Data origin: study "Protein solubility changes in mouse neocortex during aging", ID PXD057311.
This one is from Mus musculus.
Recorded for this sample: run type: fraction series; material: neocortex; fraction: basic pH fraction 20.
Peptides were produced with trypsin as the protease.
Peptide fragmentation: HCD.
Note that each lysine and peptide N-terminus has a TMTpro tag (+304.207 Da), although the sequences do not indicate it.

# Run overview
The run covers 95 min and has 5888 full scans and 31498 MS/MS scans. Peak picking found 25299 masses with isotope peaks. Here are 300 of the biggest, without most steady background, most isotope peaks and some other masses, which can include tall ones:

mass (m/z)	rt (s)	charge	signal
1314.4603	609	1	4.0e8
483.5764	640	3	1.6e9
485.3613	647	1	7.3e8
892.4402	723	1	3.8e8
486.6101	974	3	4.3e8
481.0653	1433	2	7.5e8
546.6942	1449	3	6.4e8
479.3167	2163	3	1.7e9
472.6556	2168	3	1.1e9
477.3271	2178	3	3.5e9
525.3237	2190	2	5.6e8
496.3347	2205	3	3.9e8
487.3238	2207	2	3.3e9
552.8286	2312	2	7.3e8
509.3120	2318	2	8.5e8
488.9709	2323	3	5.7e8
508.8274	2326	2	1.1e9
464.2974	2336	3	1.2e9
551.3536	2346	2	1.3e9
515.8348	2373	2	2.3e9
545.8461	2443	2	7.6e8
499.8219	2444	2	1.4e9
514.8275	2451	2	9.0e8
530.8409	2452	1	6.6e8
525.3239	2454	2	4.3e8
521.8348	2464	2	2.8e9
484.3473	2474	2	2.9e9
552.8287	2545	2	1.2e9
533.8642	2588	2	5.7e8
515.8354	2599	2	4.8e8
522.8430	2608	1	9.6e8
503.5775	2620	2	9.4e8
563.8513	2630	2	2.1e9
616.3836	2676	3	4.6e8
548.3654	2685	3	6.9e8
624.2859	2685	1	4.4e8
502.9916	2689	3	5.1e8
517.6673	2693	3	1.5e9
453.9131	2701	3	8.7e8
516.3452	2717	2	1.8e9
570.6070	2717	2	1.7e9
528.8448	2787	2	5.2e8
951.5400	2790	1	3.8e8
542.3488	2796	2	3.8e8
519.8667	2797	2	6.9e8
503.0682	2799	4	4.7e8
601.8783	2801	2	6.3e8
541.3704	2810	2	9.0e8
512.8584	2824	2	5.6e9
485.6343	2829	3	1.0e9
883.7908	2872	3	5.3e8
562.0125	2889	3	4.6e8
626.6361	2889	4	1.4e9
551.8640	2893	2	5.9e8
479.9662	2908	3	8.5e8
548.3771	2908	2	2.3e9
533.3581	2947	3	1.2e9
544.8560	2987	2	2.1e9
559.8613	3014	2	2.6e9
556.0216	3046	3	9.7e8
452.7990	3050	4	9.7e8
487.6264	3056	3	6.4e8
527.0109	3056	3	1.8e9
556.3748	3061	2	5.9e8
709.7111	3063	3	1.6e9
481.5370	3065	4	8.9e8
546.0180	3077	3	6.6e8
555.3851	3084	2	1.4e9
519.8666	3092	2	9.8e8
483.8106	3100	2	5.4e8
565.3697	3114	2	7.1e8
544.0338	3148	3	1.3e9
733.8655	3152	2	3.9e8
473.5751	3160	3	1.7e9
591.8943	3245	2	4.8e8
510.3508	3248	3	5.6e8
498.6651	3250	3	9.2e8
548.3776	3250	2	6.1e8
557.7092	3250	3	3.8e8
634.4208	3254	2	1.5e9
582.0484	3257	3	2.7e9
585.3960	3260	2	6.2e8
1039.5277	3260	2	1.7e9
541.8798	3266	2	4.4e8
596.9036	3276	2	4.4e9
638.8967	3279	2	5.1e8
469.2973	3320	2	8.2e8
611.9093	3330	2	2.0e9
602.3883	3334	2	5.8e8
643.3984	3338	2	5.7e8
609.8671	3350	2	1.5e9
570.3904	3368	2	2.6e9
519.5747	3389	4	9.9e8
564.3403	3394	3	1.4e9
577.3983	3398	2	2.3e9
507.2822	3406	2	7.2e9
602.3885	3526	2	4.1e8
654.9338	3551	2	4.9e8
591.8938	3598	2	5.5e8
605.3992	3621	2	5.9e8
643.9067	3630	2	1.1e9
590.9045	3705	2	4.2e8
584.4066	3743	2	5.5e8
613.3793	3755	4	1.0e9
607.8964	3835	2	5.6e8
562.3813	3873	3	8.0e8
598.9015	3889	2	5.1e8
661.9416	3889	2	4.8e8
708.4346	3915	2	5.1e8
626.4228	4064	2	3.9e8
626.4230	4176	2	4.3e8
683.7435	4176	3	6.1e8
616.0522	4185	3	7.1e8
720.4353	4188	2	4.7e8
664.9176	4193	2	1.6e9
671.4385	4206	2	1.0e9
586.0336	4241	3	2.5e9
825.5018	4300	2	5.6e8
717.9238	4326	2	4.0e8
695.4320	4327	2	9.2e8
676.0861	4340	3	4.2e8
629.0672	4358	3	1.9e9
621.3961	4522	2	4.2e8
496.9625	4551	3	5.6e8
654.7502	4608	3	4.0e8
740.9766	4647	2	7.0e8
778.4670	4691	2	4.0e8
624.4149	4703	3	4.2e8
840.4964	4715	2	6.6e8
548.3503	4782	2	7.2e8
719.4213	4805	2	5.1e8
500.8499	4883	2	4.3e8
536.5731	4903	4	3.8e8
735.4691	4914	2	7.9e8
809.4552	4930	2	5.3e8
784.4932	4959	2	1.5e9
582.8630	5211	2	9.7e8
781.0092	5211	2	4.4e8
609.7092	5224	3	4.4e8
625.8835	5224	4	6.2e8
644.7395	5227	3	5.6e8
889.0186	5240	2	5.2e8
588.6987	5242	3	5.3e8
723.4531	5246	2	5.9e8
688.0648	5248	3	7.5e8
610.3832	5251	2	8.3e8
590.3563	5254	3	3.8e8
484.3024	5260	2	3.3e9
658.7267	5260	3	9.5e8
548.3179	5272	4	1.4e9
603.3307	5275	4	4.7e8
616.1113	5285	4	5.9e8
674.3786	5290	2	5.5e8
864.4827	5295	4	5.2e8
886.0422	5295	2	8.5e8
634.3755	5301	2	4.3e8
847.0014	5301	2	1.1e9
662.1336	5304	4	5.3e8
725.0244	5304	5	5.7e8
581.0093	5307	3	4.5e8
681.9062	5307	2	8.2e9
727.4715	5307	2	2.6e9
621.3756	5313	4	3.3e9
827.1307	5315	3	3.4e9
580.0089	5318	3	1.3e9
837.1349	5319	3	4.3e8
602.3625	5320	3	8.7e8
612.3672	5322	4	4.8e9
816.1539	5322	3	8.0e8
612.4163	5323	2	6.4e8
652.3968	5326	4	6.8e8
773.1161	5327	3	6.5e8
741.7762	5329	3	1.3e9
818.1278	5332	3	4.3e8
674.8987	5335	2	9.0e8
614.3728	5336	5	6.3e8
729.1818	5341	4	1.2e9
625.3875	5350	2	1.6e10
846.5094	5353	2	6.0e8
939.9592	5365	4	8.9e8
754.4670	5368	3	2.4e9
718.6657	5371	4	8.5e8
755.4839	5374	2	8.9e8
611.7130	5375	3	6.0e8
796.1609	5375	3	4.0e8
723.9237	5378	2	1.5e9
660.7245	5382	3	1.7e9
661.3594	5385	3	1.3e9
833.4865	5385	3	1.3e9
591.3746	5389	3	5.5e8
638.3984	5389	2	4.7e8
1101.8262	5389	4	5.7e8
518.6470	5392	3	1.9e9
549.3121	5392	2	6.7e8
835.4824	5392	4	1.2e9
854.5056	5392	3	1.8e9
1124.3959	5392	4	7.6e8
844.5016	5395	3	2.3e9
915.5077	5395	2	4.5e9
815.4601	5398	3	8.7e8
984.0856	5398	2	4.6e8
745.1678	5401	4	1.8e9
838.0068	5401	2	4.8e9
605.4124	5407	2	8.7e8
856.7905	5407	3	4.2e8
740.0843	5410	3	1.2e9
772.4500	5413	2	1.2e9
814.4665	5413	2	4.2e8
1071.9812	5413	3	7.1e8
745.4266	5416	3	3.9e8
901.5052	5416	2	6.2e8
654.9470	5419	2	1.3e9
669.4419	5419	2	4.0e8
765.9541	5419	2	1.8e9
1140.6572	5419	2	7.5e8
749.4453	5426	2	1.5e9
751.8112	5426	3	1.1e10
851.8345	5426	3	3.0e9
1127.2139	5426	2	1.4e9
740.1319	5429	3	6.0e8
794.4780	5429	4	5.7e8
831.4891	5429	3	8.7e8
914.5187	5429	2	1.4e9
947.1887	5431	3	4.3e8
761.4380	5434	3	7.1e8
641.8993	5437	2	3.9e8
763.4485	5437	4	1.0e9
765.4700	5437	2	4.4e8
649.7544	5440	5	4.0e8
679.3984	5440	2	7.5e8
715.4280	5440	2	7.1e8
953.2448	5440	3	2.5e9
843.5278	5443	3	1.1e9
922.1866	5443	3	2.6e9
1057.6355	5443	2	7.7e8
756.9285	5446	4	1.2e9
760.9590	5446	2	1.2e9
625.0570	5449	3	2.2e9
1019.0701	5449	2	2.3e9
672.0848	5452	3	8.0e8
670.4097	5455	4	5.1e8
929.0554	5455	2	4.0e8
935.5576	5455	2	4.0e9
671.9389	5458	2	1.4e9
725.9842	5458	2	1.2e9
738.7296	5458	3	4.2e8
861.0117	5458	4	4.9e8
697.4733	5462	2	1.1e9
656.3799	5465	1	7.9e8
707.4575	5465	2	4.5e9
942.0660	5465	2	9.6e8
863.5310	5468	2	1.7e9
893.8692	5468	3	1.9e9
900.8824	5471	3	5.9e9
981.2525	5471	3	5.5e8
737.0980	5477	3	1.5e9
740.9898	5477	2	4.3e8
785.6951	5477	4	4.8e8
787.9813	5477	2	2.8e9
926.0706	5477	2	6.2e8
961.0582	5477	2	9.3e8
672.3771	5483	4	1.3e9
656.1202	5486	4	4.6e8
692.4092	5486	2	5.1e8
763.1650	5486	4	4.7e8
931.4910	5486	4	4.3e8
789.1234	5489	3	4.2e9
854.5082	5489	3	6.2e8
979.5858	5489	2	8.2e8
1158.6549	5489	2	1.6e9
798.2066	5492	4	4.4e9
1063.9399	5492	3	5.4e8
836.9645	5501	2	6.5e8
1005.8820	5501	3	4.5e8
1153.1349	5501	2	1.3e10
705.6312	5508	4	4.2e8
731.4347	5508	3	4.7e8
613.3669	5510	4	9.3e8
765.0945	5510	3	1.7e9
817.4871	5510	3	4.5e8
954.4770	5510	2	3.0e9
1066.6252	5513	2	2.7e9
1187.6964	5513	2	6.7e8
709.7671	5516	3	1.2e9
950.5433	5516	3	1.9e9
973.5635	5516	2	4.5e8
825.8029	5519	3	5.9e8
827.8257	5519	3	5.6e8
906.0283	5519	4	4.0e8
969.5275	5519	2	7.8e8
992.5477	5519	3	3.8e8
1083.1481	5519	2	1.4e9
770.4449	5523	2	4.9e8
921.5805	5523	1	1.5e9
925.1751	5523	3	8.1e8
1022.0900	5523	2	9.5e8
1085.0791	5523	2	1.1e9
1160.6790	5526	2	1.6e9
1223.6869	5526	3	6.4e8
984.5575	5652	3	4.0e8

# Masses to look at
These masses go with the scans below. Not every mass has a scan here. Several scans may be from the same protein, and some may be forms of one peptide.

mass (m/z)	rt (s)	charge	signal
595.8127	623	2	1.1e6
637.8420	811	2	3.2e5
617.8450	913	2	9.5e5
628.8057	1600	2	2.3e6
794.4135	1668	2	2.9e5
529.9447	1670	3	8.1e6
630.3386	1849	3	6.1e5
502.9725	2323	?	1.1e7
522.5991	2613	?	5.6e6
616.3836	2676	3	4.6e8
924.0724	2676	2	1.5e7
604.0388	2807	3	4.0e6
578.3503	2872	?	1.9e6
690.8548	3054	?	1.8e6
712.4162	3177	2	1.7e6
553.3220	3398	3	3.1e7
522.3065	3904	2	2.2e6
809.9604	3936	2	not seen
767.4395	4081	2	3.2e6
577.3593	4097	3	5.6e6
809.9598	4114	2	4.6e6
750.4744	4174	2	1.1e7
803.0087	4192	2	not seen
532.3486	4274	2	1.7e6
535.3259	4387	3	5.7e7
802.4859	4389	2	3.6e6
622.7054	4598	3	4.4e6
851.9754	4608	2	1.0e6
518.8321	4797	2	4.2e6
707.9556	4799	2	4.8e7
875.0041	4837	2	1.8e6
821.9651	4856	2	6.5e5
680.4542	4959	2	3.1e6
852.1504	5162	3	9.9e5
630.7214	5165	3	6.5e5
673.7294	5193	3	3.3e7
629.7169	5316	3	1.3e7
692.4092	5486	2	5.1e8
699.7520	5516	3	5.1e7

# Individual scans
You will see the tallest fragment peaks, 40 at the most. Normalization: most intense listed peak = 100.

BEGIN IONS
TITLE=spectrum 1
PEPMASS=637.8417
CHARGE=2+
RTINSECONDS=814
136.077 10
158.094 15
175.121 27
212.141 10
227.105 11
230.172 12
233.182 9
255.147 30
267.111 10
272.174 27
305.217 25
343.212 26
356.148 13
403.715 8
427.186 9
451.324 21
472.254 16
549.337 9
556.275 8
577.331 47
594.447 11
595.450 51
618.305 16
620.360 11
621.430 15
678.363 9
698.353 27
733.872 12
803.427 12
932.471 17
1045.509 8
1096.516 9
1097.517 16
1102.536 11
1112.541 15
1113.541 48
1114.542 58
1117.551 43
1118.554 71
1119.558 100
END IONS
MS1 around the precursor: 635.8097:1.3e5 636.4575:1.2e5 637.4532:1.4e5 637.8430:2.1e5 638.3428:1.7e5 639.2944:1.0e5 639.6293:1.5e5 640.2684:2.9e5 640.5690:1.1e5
Match: SGQPEEAPR - 99%
Assignments:
577.331: b3
255.147: y2-NH3
175.121: y1
272.174: y2
698.353: y6
343.212: y3
305.217: tag ion
932.471: b6
472.254: y4
158.094: y1-NH3
356.148: PEE internal
803.427: b5
427.186: PEEA internal
549.337: a3

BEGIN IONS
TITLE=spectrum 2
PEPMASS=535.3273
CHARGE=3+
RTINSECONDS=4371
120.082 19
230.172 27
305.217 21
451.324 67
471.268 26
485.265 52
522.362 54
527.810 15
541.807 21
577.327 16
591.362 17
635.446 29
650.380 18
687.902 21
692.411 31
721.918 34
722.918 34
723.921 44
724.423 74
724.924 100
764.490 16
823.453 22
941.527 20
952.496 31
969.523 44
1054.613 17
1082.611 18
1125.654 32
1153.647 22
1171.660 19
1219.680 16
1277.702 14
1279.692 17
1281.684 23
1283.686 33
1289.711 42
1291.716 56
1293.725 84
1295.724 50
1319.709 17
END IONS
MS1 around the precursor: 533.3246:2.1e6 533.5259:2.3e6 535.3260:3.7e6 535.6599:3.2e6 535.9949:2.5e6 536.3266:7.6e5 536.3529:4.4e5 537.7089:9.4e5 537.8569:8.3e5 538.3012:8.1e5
Match: RFTMELAK - 98%
Assignments:
451.324: y1
522.362: y2
485.265: b5(2+)
969.523: b5
1125.654: a7
692.411: b3-NH3
952.496: b5-NH3
635.446: y3
1153.647: b7
823.453: b4-NH3
305.217: tag ion
541.807: b6(2+)
941.527: a5
120.082: immonium F
1082.611: b6
1054.613: a6
591.362: b2-NH3
577.327: b7(2+)
764.490: y4

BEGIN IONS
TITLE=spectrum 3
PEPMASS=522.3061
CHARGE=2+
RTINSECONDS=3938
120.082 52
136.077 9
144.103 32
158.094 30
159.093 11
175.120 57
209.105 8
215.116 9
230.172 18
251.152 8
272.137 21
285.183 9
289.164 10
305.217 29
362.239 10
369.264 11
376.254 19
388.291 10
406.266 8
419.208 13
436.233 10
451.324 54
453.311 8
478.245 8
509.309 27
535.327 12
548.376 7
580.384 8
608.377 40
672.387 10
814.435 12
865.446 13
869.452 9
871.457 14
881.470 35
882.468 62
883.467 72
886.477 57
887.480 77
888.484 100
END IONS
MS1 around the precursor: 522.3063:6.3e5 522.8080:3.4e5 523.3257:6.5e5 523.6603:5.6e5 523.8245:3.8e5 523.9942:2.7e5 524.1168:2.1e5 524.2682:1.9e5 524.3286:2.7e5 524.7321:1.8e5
Match: GFVFGGR - 99%
Assignments:
175.120: y1
120.082: immonium F
608.377: b3
158.094: y1-NH3
305.217: tag ion
509.309: b2
272.137: y3-NH3
419.208: y4-NH3
289.164: y3
436.233: y4
362.239: b1
215.116: y2-NH3
580.384: a3

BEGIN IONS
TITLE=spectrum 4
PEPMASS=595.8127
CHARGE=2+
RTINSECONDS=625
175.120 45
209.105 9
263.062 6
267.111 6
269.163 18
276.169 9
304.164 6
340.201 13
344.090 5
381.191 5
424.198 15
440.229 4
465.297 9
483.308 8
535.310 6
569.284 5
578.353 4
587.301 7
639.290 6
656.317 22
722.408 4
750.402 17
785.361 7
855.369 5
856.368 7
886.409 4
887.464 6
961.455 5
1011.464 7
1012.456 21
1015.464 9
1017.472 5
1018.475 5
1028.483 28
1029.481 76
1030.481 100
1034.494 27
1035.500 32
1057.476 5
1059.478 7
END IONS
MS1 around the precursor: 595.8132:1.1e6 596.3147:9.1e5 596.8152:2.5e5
Match: TESQHER - 99%
Assignments:
175.120: y1
656.317: y5
750.402: b4
424.198: y3-NH3
587.301: precursor-NH3(2+)
785.361: y6
304.164: y2
535.310: b2
639.290: y5-NH3
887.464: b5
569.284: y4
722.408: a4

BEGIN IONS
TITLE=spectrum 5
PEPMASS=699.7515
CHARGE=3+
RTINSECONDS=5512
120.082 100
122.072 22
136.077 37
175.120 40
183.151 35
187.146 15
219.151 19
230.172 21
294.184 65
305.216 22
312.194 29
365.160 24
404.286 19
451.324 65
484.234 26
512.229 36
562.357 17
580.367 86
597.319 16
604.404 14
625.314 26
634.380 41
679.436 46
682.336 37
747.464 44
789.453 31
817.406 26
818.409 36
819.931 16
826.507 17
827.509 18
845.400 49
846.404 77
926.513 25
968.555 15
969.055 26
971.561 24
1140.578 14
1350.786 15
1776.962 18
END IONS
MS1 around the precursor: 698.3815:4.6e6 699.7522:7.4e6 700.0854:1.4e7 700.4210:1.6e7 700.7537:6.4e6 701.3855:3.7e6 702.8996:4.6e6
Match: LSEIPLTLHSVSELVR - 80%
Assignments:
747.464: b4
634.380: b3
175.120: y1
789.453: y7
926.513: y8
305.216: tag ion
827.509: b5-H2O M+1
826.507: b5-H2O
1350.786: y12

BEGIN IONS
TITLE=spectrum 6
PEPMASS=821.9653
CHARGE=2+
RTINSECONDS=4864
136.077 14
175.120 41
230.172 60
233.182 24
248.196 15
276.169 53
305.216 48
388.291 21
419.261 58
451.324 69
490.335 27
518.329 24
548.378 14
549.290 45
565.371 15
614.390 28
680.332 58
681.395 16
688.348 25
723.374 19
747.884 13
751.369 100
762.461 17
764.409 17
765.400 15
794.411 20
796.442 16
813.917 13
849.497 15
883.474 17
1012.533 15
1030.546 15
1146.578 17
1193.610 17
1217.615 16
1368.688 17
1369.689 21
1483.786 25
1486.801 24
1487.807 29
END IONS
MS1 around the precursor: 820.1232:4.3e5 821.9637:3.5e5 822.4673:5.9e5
Match: NVYNSFYK - 98%
Assignments:
451.324: y1
419.261: b1
305.216: tag ion
614.390: y2
490.335: a2
518.329: b2
681.395: b3
136.077: immonium Y

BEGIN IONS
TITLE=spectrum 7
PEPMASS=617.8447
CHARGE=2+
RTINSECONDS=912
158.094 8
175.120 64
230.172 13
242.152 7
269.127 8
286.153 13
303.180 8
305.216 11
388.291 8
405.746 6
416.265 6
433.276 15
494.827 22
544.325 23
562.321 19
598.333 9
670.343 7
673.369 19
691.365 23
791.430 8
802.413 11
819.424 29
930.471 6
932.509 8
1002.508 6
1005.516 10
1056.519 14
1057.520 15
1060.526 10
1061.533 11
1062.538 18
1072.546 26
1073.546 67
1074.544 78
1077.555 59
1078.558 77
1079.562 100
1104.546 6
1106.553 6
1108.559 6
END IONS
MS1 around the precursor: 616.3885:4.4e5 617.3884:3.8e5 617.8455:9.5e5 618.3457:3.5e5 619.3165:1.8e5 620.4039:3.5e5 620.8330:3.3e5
Match: QEEQLQR - 99%
Assignments:
175.120: y1
819.424: b4
544.325: y4
691.365: b3
673.369: y5
562.321: b2
433.276: b1
286.153: y2-NH3
305.216: tag ion
802.413: y6
791.430: a4
303.180: y2
932.509: b5
158.094: y1-NH3
416.265: y3

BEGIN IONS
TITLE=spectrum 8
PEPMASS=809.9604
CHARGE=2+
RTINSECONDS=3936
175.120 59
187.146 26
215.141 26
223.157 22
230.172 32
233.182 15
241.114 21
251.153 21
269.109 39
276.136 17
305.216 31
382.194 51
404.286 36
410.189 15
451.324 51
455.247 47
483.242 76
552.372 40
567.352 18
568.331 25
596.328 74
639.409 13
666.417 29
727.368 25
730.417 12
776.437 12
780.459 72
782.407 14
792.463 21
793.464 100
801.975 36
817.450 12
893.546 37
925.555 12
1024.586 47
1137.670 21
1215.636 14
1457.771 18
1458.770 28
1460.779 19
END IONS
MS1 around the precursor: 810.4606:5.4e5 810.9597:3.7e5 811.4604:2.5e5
Match: VYYSYSTK - 99%
Assignments:
451.324: y1
552.372: y2
404.286: b1
305.216: tag ion
567.352: b2
1215.636: y7
639.409: y3
730.417: b3
817.450: b4

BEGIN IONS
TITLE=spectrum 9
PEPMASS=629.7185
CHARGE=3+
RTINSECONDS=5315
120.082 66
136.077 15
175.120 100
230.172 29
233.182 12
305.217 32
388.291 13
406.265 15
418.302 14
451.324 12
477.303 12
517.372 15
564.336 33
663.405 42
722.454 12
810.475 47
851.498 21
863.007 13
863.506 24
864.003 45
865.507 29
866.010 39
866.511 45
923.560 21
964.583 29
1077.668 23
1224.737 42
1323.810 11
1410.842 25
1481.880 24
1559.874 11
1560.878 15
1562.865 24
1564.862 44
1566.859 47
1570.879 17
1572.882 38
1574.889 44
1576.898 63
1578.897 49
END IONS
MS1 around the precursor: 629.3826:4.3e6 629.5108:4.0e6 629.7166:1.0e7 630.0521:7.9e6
Match: TASVFLLEKDR - 99%
Assignments:
175.120: y1
120.082: immonium F
810.475: b5
663.405: b4
1224.737: y7
564.336: b3
305.217: tag ion
964.583: y5
1410.842: y9
1481.880: y10
1077.668: y6
923.560: b6
851.498: y4
406.265: b1
722.454: y3
477.303: b2
1323.810: y8

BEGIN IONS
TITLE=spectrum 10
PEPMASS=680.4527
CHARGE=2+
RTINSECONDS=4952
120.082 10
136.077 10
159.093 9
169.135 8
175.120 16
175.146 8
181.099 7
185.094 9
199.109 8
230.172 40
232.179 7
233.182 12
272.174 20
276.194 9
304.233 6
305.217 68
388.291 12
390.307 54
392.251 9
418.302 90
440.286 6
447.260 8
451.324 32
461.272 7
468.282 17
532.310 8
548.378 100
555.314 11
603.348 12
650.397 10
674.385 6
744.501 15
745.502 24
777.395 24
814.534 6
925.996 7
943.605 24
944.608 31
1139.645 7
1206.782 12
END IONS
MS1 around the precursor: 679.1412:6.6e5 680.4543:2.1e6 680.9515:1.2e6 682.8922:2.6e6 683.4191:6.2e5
Match: IPTPVPK - 90%
Assignments:
548.378: y2
418.302: b1
305.217: tag ion
390.307: a1
451.324: y1
744.501: y4

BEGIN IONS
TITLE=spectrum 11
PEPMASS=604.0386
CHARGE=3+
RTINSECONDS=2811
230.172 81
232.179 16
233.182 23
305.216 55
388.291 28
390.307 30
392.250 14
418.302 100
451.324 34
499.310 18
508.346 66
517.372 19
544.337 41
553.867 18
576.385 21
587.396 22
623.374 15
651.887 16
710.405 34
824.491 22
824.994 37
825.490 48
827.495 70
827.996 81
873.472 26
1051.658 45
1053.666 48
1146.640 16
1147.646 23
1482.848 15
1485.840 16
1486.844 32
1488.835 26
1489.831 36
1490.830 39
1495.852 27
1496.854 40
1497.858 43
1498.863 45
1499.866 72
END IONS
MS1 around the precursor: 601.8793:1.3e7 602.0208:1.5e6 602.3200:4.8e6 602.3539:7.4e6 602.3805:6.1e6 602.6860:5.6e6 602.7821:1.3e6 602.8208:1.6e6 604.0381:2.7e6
Match: SKLYSDGK - 90%
Assignments:
508.346: y2
305.216: tag ion
451.324: y1
710.405: y4
873.472: y5
651.887: b6(2+)
623.374: y3
392.250: b1

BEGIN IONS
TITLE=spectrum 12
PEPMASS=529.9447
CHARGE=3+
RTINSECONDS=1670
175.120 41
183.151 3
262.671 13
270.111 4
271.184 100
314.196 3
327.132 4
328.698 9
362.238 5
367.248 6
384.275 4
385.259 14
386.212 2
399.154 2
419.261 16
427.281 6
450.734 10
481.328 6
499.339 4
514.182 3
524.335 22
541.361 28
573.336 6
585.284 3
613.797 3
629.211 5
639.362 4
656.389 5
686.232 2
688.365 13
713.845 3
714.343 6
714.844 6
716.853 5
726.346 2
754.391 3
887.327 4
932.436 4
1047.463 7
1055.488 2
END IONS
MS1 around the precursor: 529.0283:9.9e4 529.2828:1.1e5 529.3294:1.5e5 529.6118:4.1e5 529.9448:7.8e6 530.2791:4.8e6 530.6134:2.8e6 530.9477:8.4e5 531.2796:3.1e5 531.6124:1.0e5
Match: GGPGDEDDPLRR - 99%
Assignments:
271.184: y4(2+)
175.120: y1
541.361: y4
524.335: y4-NH3
419.261: b2
262.671: y4-NH3(2+)
688.365: b5
450.734: y7(2+)
328.698: y5(2+)
1047.463: b8
367.248: PLR internal
427.281: y3-NH3
573.336: b4
629.211: PGDEDD internal
362.238: b1
656.389: y5
639.362: y5-NH3
270.111: PGD internal
932.436: b7
327.132: GPGD internal
613.797: y11(2+)
585.284: y10(2+)
754.391: y6-NH3
314.196: y2-NH3
514.182: PGDED internal
386.212: y6(2+)
1055.488: y9-NH3
399.154: PGDE internal

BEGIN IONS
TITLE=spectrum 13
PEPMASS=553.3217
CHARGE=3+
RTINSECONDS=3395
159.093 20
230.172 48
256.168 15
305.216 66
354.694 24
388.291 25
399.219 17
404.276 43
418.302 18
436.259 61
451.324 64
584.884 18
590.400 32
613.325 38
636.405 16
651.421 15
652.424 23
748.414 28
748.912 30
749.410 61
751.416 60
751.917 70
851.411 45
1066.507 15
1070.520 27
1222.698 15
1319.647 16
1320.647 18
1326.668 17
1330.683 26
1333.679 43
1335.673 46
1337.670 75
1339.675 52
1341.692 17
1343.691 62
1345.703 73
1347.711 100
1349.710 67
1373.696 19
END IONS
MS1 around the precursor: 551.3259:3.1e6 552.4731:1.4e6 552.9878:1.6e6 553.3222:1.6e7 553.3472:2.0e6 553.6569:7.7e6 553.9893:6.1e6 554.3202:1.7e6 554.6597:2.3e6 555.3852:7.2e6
Match: MWNDTVRK - 90%
Assignments:
305.216: tag ion
451.324: y1
436.259: b1
851.411: b4
404.276: y4(2+)
590.400: y2-NH3
159.093: immonium W
1222.698: y7

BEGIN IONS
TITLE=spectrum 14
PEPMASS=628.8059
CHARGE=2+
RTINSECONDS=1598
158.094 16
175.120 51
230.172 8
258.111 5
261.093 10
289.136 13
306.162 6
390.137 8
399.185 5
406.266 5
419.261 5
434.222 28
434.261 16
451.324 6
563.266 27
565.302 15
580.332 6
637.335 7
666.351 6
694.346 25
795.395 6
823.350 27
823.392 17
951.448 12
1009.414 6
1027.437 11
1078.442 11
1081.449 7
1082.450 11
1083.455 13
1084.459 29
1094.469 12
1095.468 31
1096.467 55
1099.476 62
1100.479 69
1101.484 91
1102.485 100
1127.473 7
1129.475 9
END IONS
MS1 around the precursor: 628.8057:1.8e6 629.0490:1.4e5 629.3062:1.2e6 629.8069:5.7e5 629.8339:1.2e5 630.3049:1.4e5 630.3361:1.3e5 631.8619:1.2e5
Match: EMEEQMR - 99%
Assignments:
175.120: y1
434.222: y3
823.350: y6
563.266: y4
694.346: b3
823.392: b4
158.094: y1-NH3
434.261: b1
565.302: b2
289.136: y2-NH3
951.448: b5
390.137: MEE internal
795.395: a4
306.162: y2
666.351: a3
406.266: a1

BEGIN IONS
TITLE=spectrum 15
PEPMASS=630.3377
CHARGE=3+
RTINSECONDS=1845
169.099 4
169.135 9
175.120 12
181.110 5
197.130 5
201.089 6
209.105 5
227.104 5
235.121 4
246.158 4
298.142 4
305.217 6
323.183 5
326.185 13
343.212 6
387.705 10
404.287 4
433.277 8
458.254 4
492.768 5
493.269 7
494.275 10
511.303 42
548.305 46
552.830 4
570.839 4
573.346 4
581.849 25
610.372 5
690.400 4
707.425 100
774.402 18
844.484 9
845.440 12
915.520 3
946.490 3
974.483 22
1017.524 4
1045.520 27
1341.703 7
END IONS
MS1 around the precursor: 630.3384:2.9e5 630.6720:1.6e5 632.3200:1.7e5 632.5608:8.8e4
Match: QDPEAEAHPVPAPAR - 99%
Assignments:
707.425: y7
548.305: b2
511.303: y5
1045.520: b7
974.483: b6
774.402: b4
326.185: y3-NH3
175.120: y1
845.440: b5
494.275: y5-NH3
844.484: y8
169.135: PV-CO internal
433.277: b1
1341.703: y13
343.212: y3
201.089: EA internal
305.217: tag ion
227.104: PE internal
209.105: AH internal
610.372: y6
181.110: AH-CO internal
197.130: PV internal
246.158: y2
1017.524: a7
169.099: PA internal
235.121: HP internal
690.400: y7-NH3
298.142: PEA internal
946.490: a6
915.520: y9

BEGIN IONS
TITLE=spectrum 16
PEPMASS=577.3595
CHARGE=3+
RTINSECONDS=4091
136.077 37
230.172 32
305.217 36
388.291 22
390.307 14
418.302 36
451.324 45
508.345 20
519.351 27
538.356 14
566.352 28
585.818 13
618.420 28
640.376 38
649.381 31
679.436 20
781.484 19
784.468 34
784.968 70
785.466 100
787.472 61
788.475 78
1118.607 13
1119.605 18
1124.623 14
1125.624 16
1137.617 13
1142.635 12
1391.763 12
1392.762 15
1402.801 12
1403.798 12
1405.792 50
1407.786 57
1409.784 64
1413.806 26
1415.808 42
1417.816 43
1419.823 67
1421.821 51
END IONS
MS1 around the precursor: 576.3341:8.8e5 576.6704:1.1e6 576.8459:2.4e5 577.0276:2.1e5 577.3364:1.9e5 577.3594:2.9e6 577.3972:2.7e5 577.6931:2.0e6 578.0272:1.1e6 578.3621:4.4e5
Match: ITVYNRLDK - 99%
Assignments:
451.324: y1
640.376: b8(2+)
136.077: immonium Y
418.302: b1
305.217: tag ion
566.352: y2
618.420: b3
519.351: b2
679.436: y3
781.484: b4
390.307: a1

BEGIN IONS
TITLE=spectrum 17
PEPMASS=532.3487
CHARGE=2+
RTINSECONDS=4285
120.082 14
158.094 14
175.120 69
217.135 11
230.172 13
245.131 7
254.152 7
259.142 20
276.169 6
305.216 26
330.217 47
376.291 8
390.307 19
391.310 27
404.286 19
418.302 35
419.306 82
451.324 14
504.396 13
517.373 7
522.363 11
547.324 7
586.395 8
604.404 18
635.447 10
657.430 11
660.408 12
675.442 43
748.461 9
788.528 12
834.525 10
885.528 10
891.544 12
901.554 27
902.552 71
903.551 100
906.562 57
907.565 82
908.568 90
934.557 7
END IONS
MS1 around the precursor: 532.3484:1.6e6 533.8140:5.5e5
Match: VLSAITR - 99%
Assignments:
175.120: y1
675.442: b4
305.216: tag ion
259.142: y2-NH3
404.286: b1
604.404: b3
158.094: y1-NH3
660.408: y6
788.528: b5
657.430: b4-H2O
376.291: a1
586.395: b3-H2O
547.324: y5
517.373: b2
276.169: y2

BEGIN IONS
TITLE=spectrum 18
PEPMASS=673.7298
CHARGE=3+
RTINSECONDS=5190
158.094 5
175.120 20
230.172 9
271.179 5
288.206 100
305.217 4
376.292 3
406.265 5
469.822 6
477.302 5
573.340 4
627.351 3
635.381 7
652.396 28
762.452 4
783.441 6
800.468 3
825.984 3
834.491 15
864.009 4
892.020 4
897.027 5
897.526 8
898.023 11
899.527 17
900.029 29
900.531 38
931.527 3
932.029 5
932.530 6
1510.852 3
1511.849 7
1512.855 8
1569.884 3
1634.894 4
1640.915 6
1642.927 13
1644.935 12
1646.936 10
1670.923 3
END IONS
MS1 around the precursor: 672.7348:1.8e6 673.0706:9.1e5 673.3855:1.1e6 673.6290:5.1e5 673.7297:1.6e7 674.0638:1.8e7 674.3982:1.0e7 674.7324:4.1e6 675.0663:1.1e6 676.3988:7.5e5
Match: TAM[+15.9949]KYNLGLDLR - 99%
Assignments:
288.206: y2
652.396: precursor-CH4SO(3+)
175.120: y1
783.441: y7-NH3
271.179: y2-NH3
406.265: b1
477.302: b2
158.094: y1-NH3
573.340: y5
305.217: tag ion
800.468: y7

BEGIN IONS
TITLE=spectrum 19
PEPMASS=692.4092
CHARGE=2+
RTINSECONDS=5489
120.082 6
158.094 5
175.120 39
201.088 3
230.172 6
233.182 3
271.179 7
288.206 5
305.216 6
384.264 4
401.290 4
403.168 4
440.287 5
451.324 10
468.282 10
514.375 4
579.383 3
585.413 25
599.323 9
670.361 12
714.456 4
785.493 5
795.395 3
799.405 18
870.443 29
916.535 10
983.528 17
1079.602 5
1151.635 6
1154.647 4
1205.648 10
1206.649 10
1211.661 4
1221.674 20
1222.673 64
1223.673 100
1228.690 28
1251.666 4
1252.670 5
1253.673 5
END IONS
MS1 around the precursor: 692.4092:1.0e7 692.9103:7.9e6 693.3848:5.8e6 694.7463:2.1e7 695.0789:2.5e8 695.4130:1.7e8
Match: YMAEALLLR - 99%
Assignments:
175.120: y1
870.443: b5
585.413: y5
799.405: b4
983.528: b6
670.361: b3
916.535: y8
468.282: b1
599.323: b2
271.179: y2-NH3
305.216: tag ion
785.493: y7
440.287: a1
158.094: y1-NH3
288.206: y2
403.168: MAEA internal
401.290: y3
384.264: y3-NH3
514.375: y4
714.456: y6
201.088: AE internal

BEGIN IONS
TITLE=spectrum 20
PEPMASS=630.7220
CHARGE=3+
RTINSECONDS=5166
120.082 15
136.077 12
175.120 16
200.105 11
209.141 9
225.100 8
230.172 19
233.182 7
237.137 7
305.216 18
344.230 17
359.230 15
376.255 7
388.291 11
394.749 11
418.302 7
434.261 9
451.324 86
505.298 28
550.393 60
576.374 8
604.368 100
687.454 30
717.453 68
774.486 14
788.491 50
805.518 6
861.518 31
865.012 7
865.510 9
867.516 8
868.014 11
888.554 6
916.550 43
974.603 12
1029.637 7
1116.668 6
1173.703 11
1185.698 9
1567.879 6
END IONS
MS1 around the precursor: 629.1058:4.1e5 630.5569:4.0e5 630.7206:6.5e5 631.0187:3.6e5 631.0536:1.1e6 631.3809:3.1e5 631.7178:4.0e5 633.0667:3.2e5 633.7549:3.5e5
Match: EAVIAQISSHVK - 99%
Assignments:
604.368: b3
451.324: y1
717.453: b4
550.393: y2
788.491: b5
916.550: b6
861.518: y5
687.454: y3
505.298: b2
305.216: tag ion
344.230: y3(2+)
774.486: y4
974.603: y6
200.105: AQ internal
1173.703: y8
209.141: HV-CO internal
1185.698: b9-H2O
434.261: b1
225.100: SH internal
576.374: a3
1029.637: b7
237.137: HV internal
888.554: a6
1116.668: b8

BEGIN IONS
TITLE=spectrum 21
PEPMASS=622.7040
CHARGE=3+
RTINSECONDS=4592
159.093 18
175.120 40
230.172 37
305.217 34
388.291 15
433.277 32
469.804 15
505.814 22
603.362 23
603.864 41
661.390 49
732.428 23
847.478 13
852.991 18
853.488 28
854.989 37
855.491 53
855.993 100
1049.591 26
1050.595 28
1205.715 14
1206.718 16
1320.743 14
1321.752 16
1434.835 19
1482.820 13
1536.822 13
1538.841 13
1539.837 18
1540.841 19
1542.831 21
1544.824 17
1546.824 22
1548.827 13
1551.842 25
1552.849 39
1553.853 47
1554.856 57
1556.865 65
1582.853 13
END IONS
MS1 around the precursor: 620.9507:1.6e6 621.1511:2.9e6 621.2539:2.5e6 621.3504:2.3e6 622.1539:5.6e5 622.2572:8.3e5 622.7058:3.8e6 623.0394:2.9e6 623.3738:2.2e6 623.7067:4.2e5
Match: QLDALNKNWR - 99%
Assignments:
661.390: b3
175.120: y1
305.217: tag ion
433.277: b1
732.428: b4
603.362: y7(2+)
159.093: immonium W
1206.718: y7 M+1
1321.752: y8 M+1
1320.743: y8
1205.715: y7

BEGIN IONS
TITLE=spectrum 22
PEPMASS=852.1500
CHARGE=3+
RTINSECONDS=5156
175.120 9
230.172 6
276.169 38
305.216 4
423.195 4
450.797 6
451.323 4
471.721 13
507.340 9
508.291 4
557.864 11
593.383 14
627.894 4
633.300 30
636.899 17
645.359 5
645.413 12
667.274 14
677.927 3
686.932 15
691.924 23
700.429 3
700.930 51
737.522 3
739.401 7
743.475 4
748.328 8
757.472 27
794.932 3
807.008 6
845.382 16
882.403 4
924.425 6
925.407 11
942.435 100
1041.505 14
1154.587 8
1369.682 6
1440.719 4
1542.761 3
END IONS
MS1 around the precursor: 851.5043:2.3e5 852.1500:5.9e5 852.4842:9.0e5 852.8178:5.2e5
Match: KYLTASQLVPPDNQDTR - 99%
Assignments:
942.435: y8
700.930: b7(2+)
276.169: y2
633.300: y5
757.472: b8(2+)
691.924: b7-H2O(2+)
636.899: b6(2+)
845.382: y7
1041.505: y9
667.274: PPDNQD internal
593.383: b5(2+)
471.721: y8(2+)
557.864: b4(2+)
925.407: y8-NH3
507.340: b3(2+)
175.120: y1
1154.587: y10
748.328: y6
807.008: b9(2+)
1369.682: y12
924.425: y8-H2O
450.797: b2(2+)
1440.719: y13
305.216: tag ion
423.195: y7(2+)
627.894: b6-H2O(2+)
737.522: b1

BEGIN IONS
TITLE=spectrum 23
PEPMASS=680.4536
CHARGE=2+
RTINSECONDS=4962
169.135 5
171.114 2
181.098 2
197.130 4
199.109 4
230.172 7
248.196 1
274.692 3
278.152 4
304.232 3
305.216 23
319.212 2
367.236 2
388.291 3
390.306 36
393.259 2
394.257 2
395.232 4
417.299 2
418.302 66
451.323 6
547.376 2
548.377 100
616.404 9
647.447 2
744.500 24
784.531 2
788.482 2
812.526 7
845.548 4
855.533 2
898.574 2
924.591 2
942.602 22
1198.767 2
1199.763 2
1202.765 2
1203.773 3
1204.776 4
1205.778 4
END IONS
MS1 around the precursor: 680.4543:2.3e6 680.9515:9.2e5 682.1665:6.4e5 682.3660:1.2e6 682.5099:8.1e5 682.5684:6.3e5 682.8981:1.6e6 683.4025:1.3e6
The same precursor as scan 10 and at about the same time. Recurring here: that scan's b1, y1, y2 and y4.
Match: IPTPVPK - 99%
Assignments:
548.377: y2
418.302: b1
390.306: a1
744.500: y4
305.216: tag ion
942.602: y6
616.404: b3
812.526: b5
451.323: y1
169.135: PV-CO internal
395.232: PTPV internal
197.130: PV internal
845.548: y5
199.109: PT internal
784.531: a5
647.447: y3
171.114: PT-CO internal
181.098: PT-H2O internal
924.591: y6-H2O

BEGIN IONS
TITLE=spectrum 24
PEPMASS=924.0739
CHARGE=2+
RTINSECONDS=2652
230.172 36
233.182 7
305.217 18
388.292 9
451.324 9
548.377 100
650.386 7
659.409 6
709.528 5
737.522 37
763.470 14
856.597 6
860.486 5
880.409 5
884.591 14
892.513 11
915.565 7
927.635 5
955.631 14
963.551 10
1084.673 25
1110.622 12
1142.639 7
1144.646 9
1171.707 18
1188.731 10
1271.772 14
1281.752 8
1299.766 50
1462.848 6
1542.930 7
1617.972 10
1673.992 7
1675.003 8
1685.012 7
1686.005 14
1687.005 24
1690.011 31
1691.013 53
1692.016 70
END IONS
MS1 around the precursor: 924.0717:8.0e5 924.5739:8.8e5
Match: KFAESQPK - 99%
Assignments:
548.377: y2
1299.766: b6
737.522: b1
1084.673: b4
305.217: tag ion
1171.707: b5
884.591: b2
955.631: b3
763.470: y4
1271.772: a6
1110.622: y7
892.513: y5
963.551: y6
451.324: y1
1281.752: b6-H2O
650.386: b6(2+)
915.565: precursor-NH3(2+)
856.597: a2
659.409: y3-NH3
709.528: a1
927.635: a3

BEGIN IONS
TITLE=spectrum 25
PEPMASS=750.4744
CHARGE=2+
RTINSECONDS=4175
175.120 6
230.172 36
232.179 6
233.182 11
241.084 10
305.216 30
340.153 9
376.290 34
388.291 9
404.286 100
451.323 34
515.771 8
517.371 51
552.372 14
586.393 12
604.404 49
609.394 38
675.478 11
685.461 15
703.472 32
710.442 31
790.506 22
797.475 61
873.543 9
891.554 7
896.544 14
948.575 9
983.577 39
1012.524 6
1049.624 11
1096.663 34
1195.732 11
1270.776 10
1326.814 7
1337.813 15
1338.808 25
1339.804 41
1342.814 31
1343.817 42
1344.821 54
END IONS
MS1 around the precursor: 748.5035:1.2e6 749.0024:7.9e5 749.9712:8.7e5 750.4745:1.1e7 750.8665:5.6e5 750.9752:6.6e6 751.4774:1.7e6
Match: VISVSTGTK - 99%
Assignments:
404.286: b1
797.475: y5
517.371: b2
604.404: b3
983.577: y7
609.394: y3
376.290: a1
1096.663: y8
451.323: y1
703.472: b4
710.442: y4
305.216: tag ion
790.506: b5
685.461: b4-H2O
896.544: y6
552.372: y2
586.393: b3-H2O
675.478: a4
1049.624: b8
873.543: b6-H2O
948.575: b7
891.554: b6

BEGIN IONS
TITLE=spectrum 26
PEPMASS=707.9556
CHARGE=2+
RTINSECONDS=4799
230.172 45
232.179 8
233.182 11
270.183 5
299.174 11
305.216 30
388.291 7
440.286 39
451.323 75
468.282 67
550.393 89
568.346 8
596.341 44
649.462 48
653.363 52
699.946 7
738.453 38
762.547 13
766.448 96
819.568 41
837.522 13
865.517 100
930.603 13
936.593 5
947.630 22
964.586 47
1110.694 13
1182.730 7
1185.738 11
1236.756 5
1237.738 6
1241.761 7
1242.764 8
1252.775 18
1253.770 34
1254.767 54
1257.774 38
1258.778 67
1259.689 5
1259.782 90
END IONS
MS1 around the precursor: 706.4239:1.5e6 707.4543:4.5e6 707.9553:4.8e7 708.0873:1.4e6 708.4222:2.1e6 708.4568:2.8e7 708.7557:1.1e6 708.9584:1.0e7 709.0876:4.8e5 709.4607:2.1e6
Match: YQGLVVK - 99%
Assignments:
865.517: b5
766.448: b4
550.393: y2
451.323: y1
468.282: b1
653.363: b3
649.462: y3
964.586: b6
596.341: b2
819.568: y5
440.286: a1
738.453: a4
305.216: tag ion
947.630: y6
762.547: y4
837.522: a5
930.603: y6-NH3
299.174: QGL internal
568.346: a2
936.593: a6
270.183: GLV internal

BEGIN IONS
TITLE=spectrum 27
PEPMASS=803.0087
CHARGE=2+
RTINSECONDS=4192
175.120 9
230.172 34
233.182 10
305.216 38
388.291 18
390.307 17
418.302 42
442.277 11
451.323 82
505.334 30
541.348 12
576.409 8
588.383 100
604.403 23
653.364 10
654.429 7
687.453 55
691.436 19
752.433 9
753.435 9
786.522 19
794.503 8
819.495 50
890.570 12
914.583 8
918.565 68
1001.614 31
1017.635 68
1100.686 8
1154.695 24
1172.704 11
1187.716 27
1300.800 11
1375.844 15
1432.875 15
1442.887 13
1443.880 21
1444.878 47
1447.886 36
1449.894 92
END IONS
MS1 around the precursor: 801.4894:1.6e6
Match: LSVSQVVHK - 99%
Assignments:
588.383: y2
451.323: y1
1017.635: b7
918.565: b6
687.453: y3
819.495: b5
418.302: b1
305.216: tag ion
1001.614: y6
505.334: b2
1187.716: y8
1154.695: b8
604.403: b3
691.436: b4
786.522: y4
390.307: a1
890.570: a6
914.583: y5
794.503: precursor-NH3(2+)
576.409: a3
1100.686: y7

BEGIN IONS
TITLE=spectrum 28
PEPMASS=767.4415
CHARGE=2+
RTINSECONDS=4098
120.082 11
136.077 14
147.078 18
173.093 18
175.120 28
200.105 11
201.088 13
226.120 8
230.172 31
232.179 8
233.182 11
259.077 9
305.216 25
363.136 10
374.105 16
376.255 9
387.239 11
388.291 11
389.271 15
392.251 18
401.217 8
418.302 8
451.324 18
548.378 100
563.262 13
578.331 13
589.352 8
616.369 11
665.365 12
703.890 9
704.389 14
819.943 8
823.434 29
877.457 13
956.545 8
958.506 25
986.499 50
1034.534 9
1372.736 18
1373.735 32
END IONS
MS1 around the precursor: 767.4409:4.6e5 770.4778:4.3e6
Match: SWSTGYPK - 99%
Assignments:
548.378: y2
986.499: b6
823.434: b5
958.506: a6
305.216: tag ion
451.324: y1
392.251: b1
136.077: immonium Y
578.331: b2
665.365: b3
956.545: y6

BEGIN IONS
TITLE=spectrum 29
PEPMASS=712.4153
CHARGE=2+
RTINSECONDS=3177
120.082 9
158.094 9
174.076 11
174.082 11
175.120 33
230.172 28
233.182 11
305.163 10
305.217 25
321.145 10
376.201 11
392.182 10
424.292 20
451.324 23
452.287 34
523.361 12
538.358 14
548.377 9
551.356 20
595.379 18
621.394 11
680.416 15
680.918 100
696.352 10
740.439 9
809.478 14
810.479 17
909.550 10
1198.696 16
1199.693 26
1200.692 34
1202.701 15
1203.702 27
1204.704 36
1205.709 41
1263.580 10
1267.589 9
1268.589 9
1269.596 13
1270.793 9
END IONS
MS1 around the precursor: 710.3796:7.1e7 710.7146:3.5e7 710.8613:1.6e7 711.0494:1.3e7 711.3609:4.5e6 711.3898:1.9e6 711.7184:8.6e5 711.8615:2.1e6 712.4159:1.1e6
Match: FVSTM[+15.9949]SK - 95%
Assignments:
452.287: b1
305.217: tag ion
451.324: y1
551.356: b2
424.292: a1
538.358: y2
523.361: a2
120.082: immonium F

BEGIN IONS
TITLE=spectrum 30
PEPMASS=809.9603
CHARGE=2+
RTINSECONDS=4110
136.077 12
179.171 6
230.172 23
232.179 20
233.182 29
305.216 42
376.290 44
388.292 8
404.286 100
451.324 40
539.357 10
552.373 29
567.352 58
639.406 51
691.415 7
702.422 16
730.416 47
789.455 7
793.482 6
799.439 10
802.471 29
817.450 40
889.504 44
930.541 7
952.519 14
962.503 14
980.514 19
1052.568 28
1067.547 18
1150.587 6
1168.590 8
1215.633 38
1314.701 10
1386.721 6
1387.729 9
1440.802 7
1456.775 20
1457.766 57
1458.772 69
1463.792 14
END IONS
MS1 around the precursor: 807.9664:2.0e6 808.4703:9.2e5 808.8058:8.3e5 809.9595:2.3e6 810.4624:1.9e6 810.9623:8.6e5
The same precursor as scan 8, but 3 min later. Recurring here: that scan's b1, b2, b3, b4, y1, y2, y3 and y7.
Match: VYYSYSTK - 99%
Assignments:
404.286: b1
567.352: b2
639.406: y3
730.416: b3
376.290: a1
889.504: y5
305.216: tag ion
451.324: y1
817.450: b4
1215.633: y7
552.373: y2
802.471: y4
1052.568: y6
980.514: b5
1067.547: b6
702.422: a3
962.503: b5-H2O
952.519: a5
136.077: immonium Y
539.357: a2
799.439: b4-H2O
1168.590: b7
789.455: a4
1150.587: b7-H2O

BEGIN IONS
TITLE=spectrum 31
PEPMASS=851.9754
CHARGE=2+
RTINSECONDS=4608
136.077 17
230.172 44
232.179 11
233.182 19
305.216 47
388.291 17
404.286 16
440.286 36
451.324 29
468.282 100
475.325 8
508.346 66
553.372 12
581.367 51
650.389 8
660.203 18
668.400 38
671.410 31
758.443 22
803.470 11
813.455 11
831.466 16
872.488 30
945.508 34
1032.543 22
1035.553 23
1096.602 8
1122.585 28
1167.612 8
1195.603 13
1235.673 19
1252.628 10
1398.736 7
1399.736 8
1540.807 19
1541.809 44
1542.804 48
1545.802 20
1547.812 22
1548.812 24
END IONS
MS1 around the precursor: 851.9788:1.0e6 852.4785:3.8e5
Match: YISYNSYGK - 99%
Assignments:
468.282: b1
508.346: y2
581.367: b2
305.216: tag ion
668.400: b3
440.286: a1
945.508: b5
671.410: y3
872.488: y5
451.324: y1
1122.585: y7
1035.553: y6
758.443: y4
1032.543: b6
1235.673: y8
136.077: immonium Y
831.466: b4
1195.603: b7
553.372: a2
803.470: a4
813.455: b4-H2O
1252.628: b8
1167.612: a7
650.389: b3-H2O

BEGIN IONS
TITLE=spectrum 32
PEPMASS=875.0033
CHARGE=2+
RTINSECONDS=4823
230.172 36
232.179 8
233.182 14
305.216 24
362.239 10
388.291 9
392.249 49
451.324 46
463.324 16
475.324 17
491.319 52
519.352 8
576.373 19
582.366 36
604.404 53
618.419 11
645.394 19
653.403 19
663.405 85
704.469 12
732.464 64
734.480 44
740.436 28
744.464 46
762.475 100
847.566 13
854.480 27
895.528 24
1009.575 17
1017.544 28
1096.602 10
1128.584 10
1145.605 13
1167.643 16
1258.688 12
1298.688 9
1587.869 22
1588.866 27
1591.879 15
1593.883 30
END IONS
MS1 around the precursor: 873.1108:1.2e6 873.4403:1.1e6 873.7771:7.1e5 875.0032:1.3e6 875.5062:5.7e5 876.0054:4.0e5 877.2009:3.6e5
Match: SVLQYNSAMK - 99%
Assignments:
732.464: b4
604.404: b3
491.319: b2
392.249: b1
451.324: y1
582.366: y2
1017.544: y6
740.436: y4
854.480: y5
305.216: tag ion
895.528: b5
653.403: y3
1009.575: b6
463.324: a2
1167.643: b8
1145.605: y7
1258.688: y8
704.469: a4
1096.602: b7
1128.584: y7-NH3
1298.688: b9

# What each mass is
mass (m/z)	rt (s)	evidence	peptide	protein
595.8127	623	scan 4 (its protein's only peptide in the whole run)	TESQHER	Taok2 (or a close relative) (rests on one peptide)
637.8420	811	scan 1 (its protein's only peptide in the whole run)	SGQPEEAPR	Mtcl3 (rests on one peptide)
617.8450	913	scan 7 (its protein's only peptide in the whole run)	QEEQLQR	B3gat3 (rests on one peptide)
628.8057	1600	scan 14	EMEEQMR	Sfpq
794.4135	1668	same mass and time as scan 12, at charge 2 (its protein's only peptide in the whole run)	GGPGDEDDPLRR	Slc4a1 (rests on one peptide)
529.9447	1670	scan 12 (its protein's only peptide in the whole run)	GGPGDEDDPLRR	Slc4a1 (rests on one peptide)
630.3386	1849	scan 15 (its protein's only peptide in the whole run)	QDPEAEAHPVPAPAR	Otud1 (rests on one peptide)
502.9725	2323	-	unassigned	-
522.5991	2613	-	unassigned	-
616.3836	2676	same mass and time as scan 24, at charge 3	KFAESQPK	Eef1g
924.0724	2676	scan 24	KFAESQPK	Eef1g
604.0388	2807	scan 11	SKLYSDGK	Adam10
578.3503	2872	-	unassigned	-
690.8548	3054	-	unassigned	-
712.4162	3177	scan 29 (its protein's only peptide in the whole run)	FVSTM[+15.9949]SK	Pick1 (rests on one peptide)
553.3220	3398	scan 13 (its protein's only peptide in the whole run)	MWNDTVRK	Adgrl3 (or a close relative) (rests on one peptide)
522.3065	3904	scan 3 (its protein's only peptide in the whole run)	GFVFGGR	Klhdc2 (rests on one peptide)
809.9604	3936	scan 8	VYYSYSTK	Olfm3
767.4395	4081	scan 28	SWSTGYPK	Olfm3
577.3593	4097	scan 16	ITVYNRLDK	Enpep
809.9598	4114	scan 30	VYYSYSTK	Olfm3
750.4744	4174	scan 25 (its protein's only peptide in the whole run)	VISVSTGTK	Adarb1 (rests on one peptide)
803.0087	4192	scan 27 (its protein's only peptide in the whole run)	LSVSQVVHK	Serpina3m (or a close relative) (rests on one peptide)
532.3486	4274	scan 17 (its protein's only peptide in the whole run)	VLSAITR	Pex6 (rests on one peptide)
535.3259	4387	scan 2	RFTMELAK	Glud1
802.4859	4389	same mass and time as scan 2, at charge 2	RFTMELAK	Glud1
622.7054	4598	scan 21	QLDALNKNWR	Akr1a1
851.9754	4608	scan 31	YISYNSYGK	Enpep
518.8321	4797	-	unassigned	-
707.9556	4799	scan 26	YQGLVVK	Kifap3 (or a close relative)
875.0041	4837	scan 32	SVLQYNSAMK	Pi4ka
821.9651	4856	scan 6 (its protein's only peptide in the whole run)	NVYNSFYK	Snx8 (rests on one peptide)
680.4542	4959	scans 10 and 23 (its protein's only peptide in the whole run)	IPTPVPK	Sobp (rests on one peptide)
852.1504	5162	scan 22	KYLTASQLVPPDNQDTR	Pi4ka
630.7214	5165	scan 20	EAVIAQISSHVK	Adam10
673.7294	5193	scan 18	TAM[+15.9949]KYNLGLDLR	Glud1
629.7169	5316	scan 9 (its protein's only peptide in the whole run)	TASVFLLEKDR	Thoc3 (rests on one peptide)
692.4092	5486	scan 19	YMAEALLLR	Tomm70
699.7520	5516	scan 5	LSEIPLTLHSVSELVR (uncertain)	-

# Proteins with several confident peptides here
- Scans 2 and 18: 2 peptides of Glutamate dehydrogenase 1, mitochondrial (Glud1, P26443). These scans cover residues 204-211 and 524-535 of its 558 residues.
- Scans 8, 28 and 30: 2 peptides of Noelin-3 (Olfm3, P63056). These scans cover residues 384-391 and 416-423 of its 478 residues.
- Scans 11 and 20: 2 peptides of Disintegrin and metalloproteinase domain-containing protein 10 (Adam10, O35598). These scans cover residues 241-252 and 348-355 of its 749 residues.
- Scans 16 and 31: 2 peptides of Glutamyl aminopeptidase (Enpep, P16406). These scans cover residues 585-593 and 847-855 of its 945 residues.
- Scans 22 and 32: 2 peptides of Phosphatidylinositol 4-kinase alpha (Pi4ka, E9Q3L2). These scans cover residues 846-855 and 1422-1438 of its 2105 residues.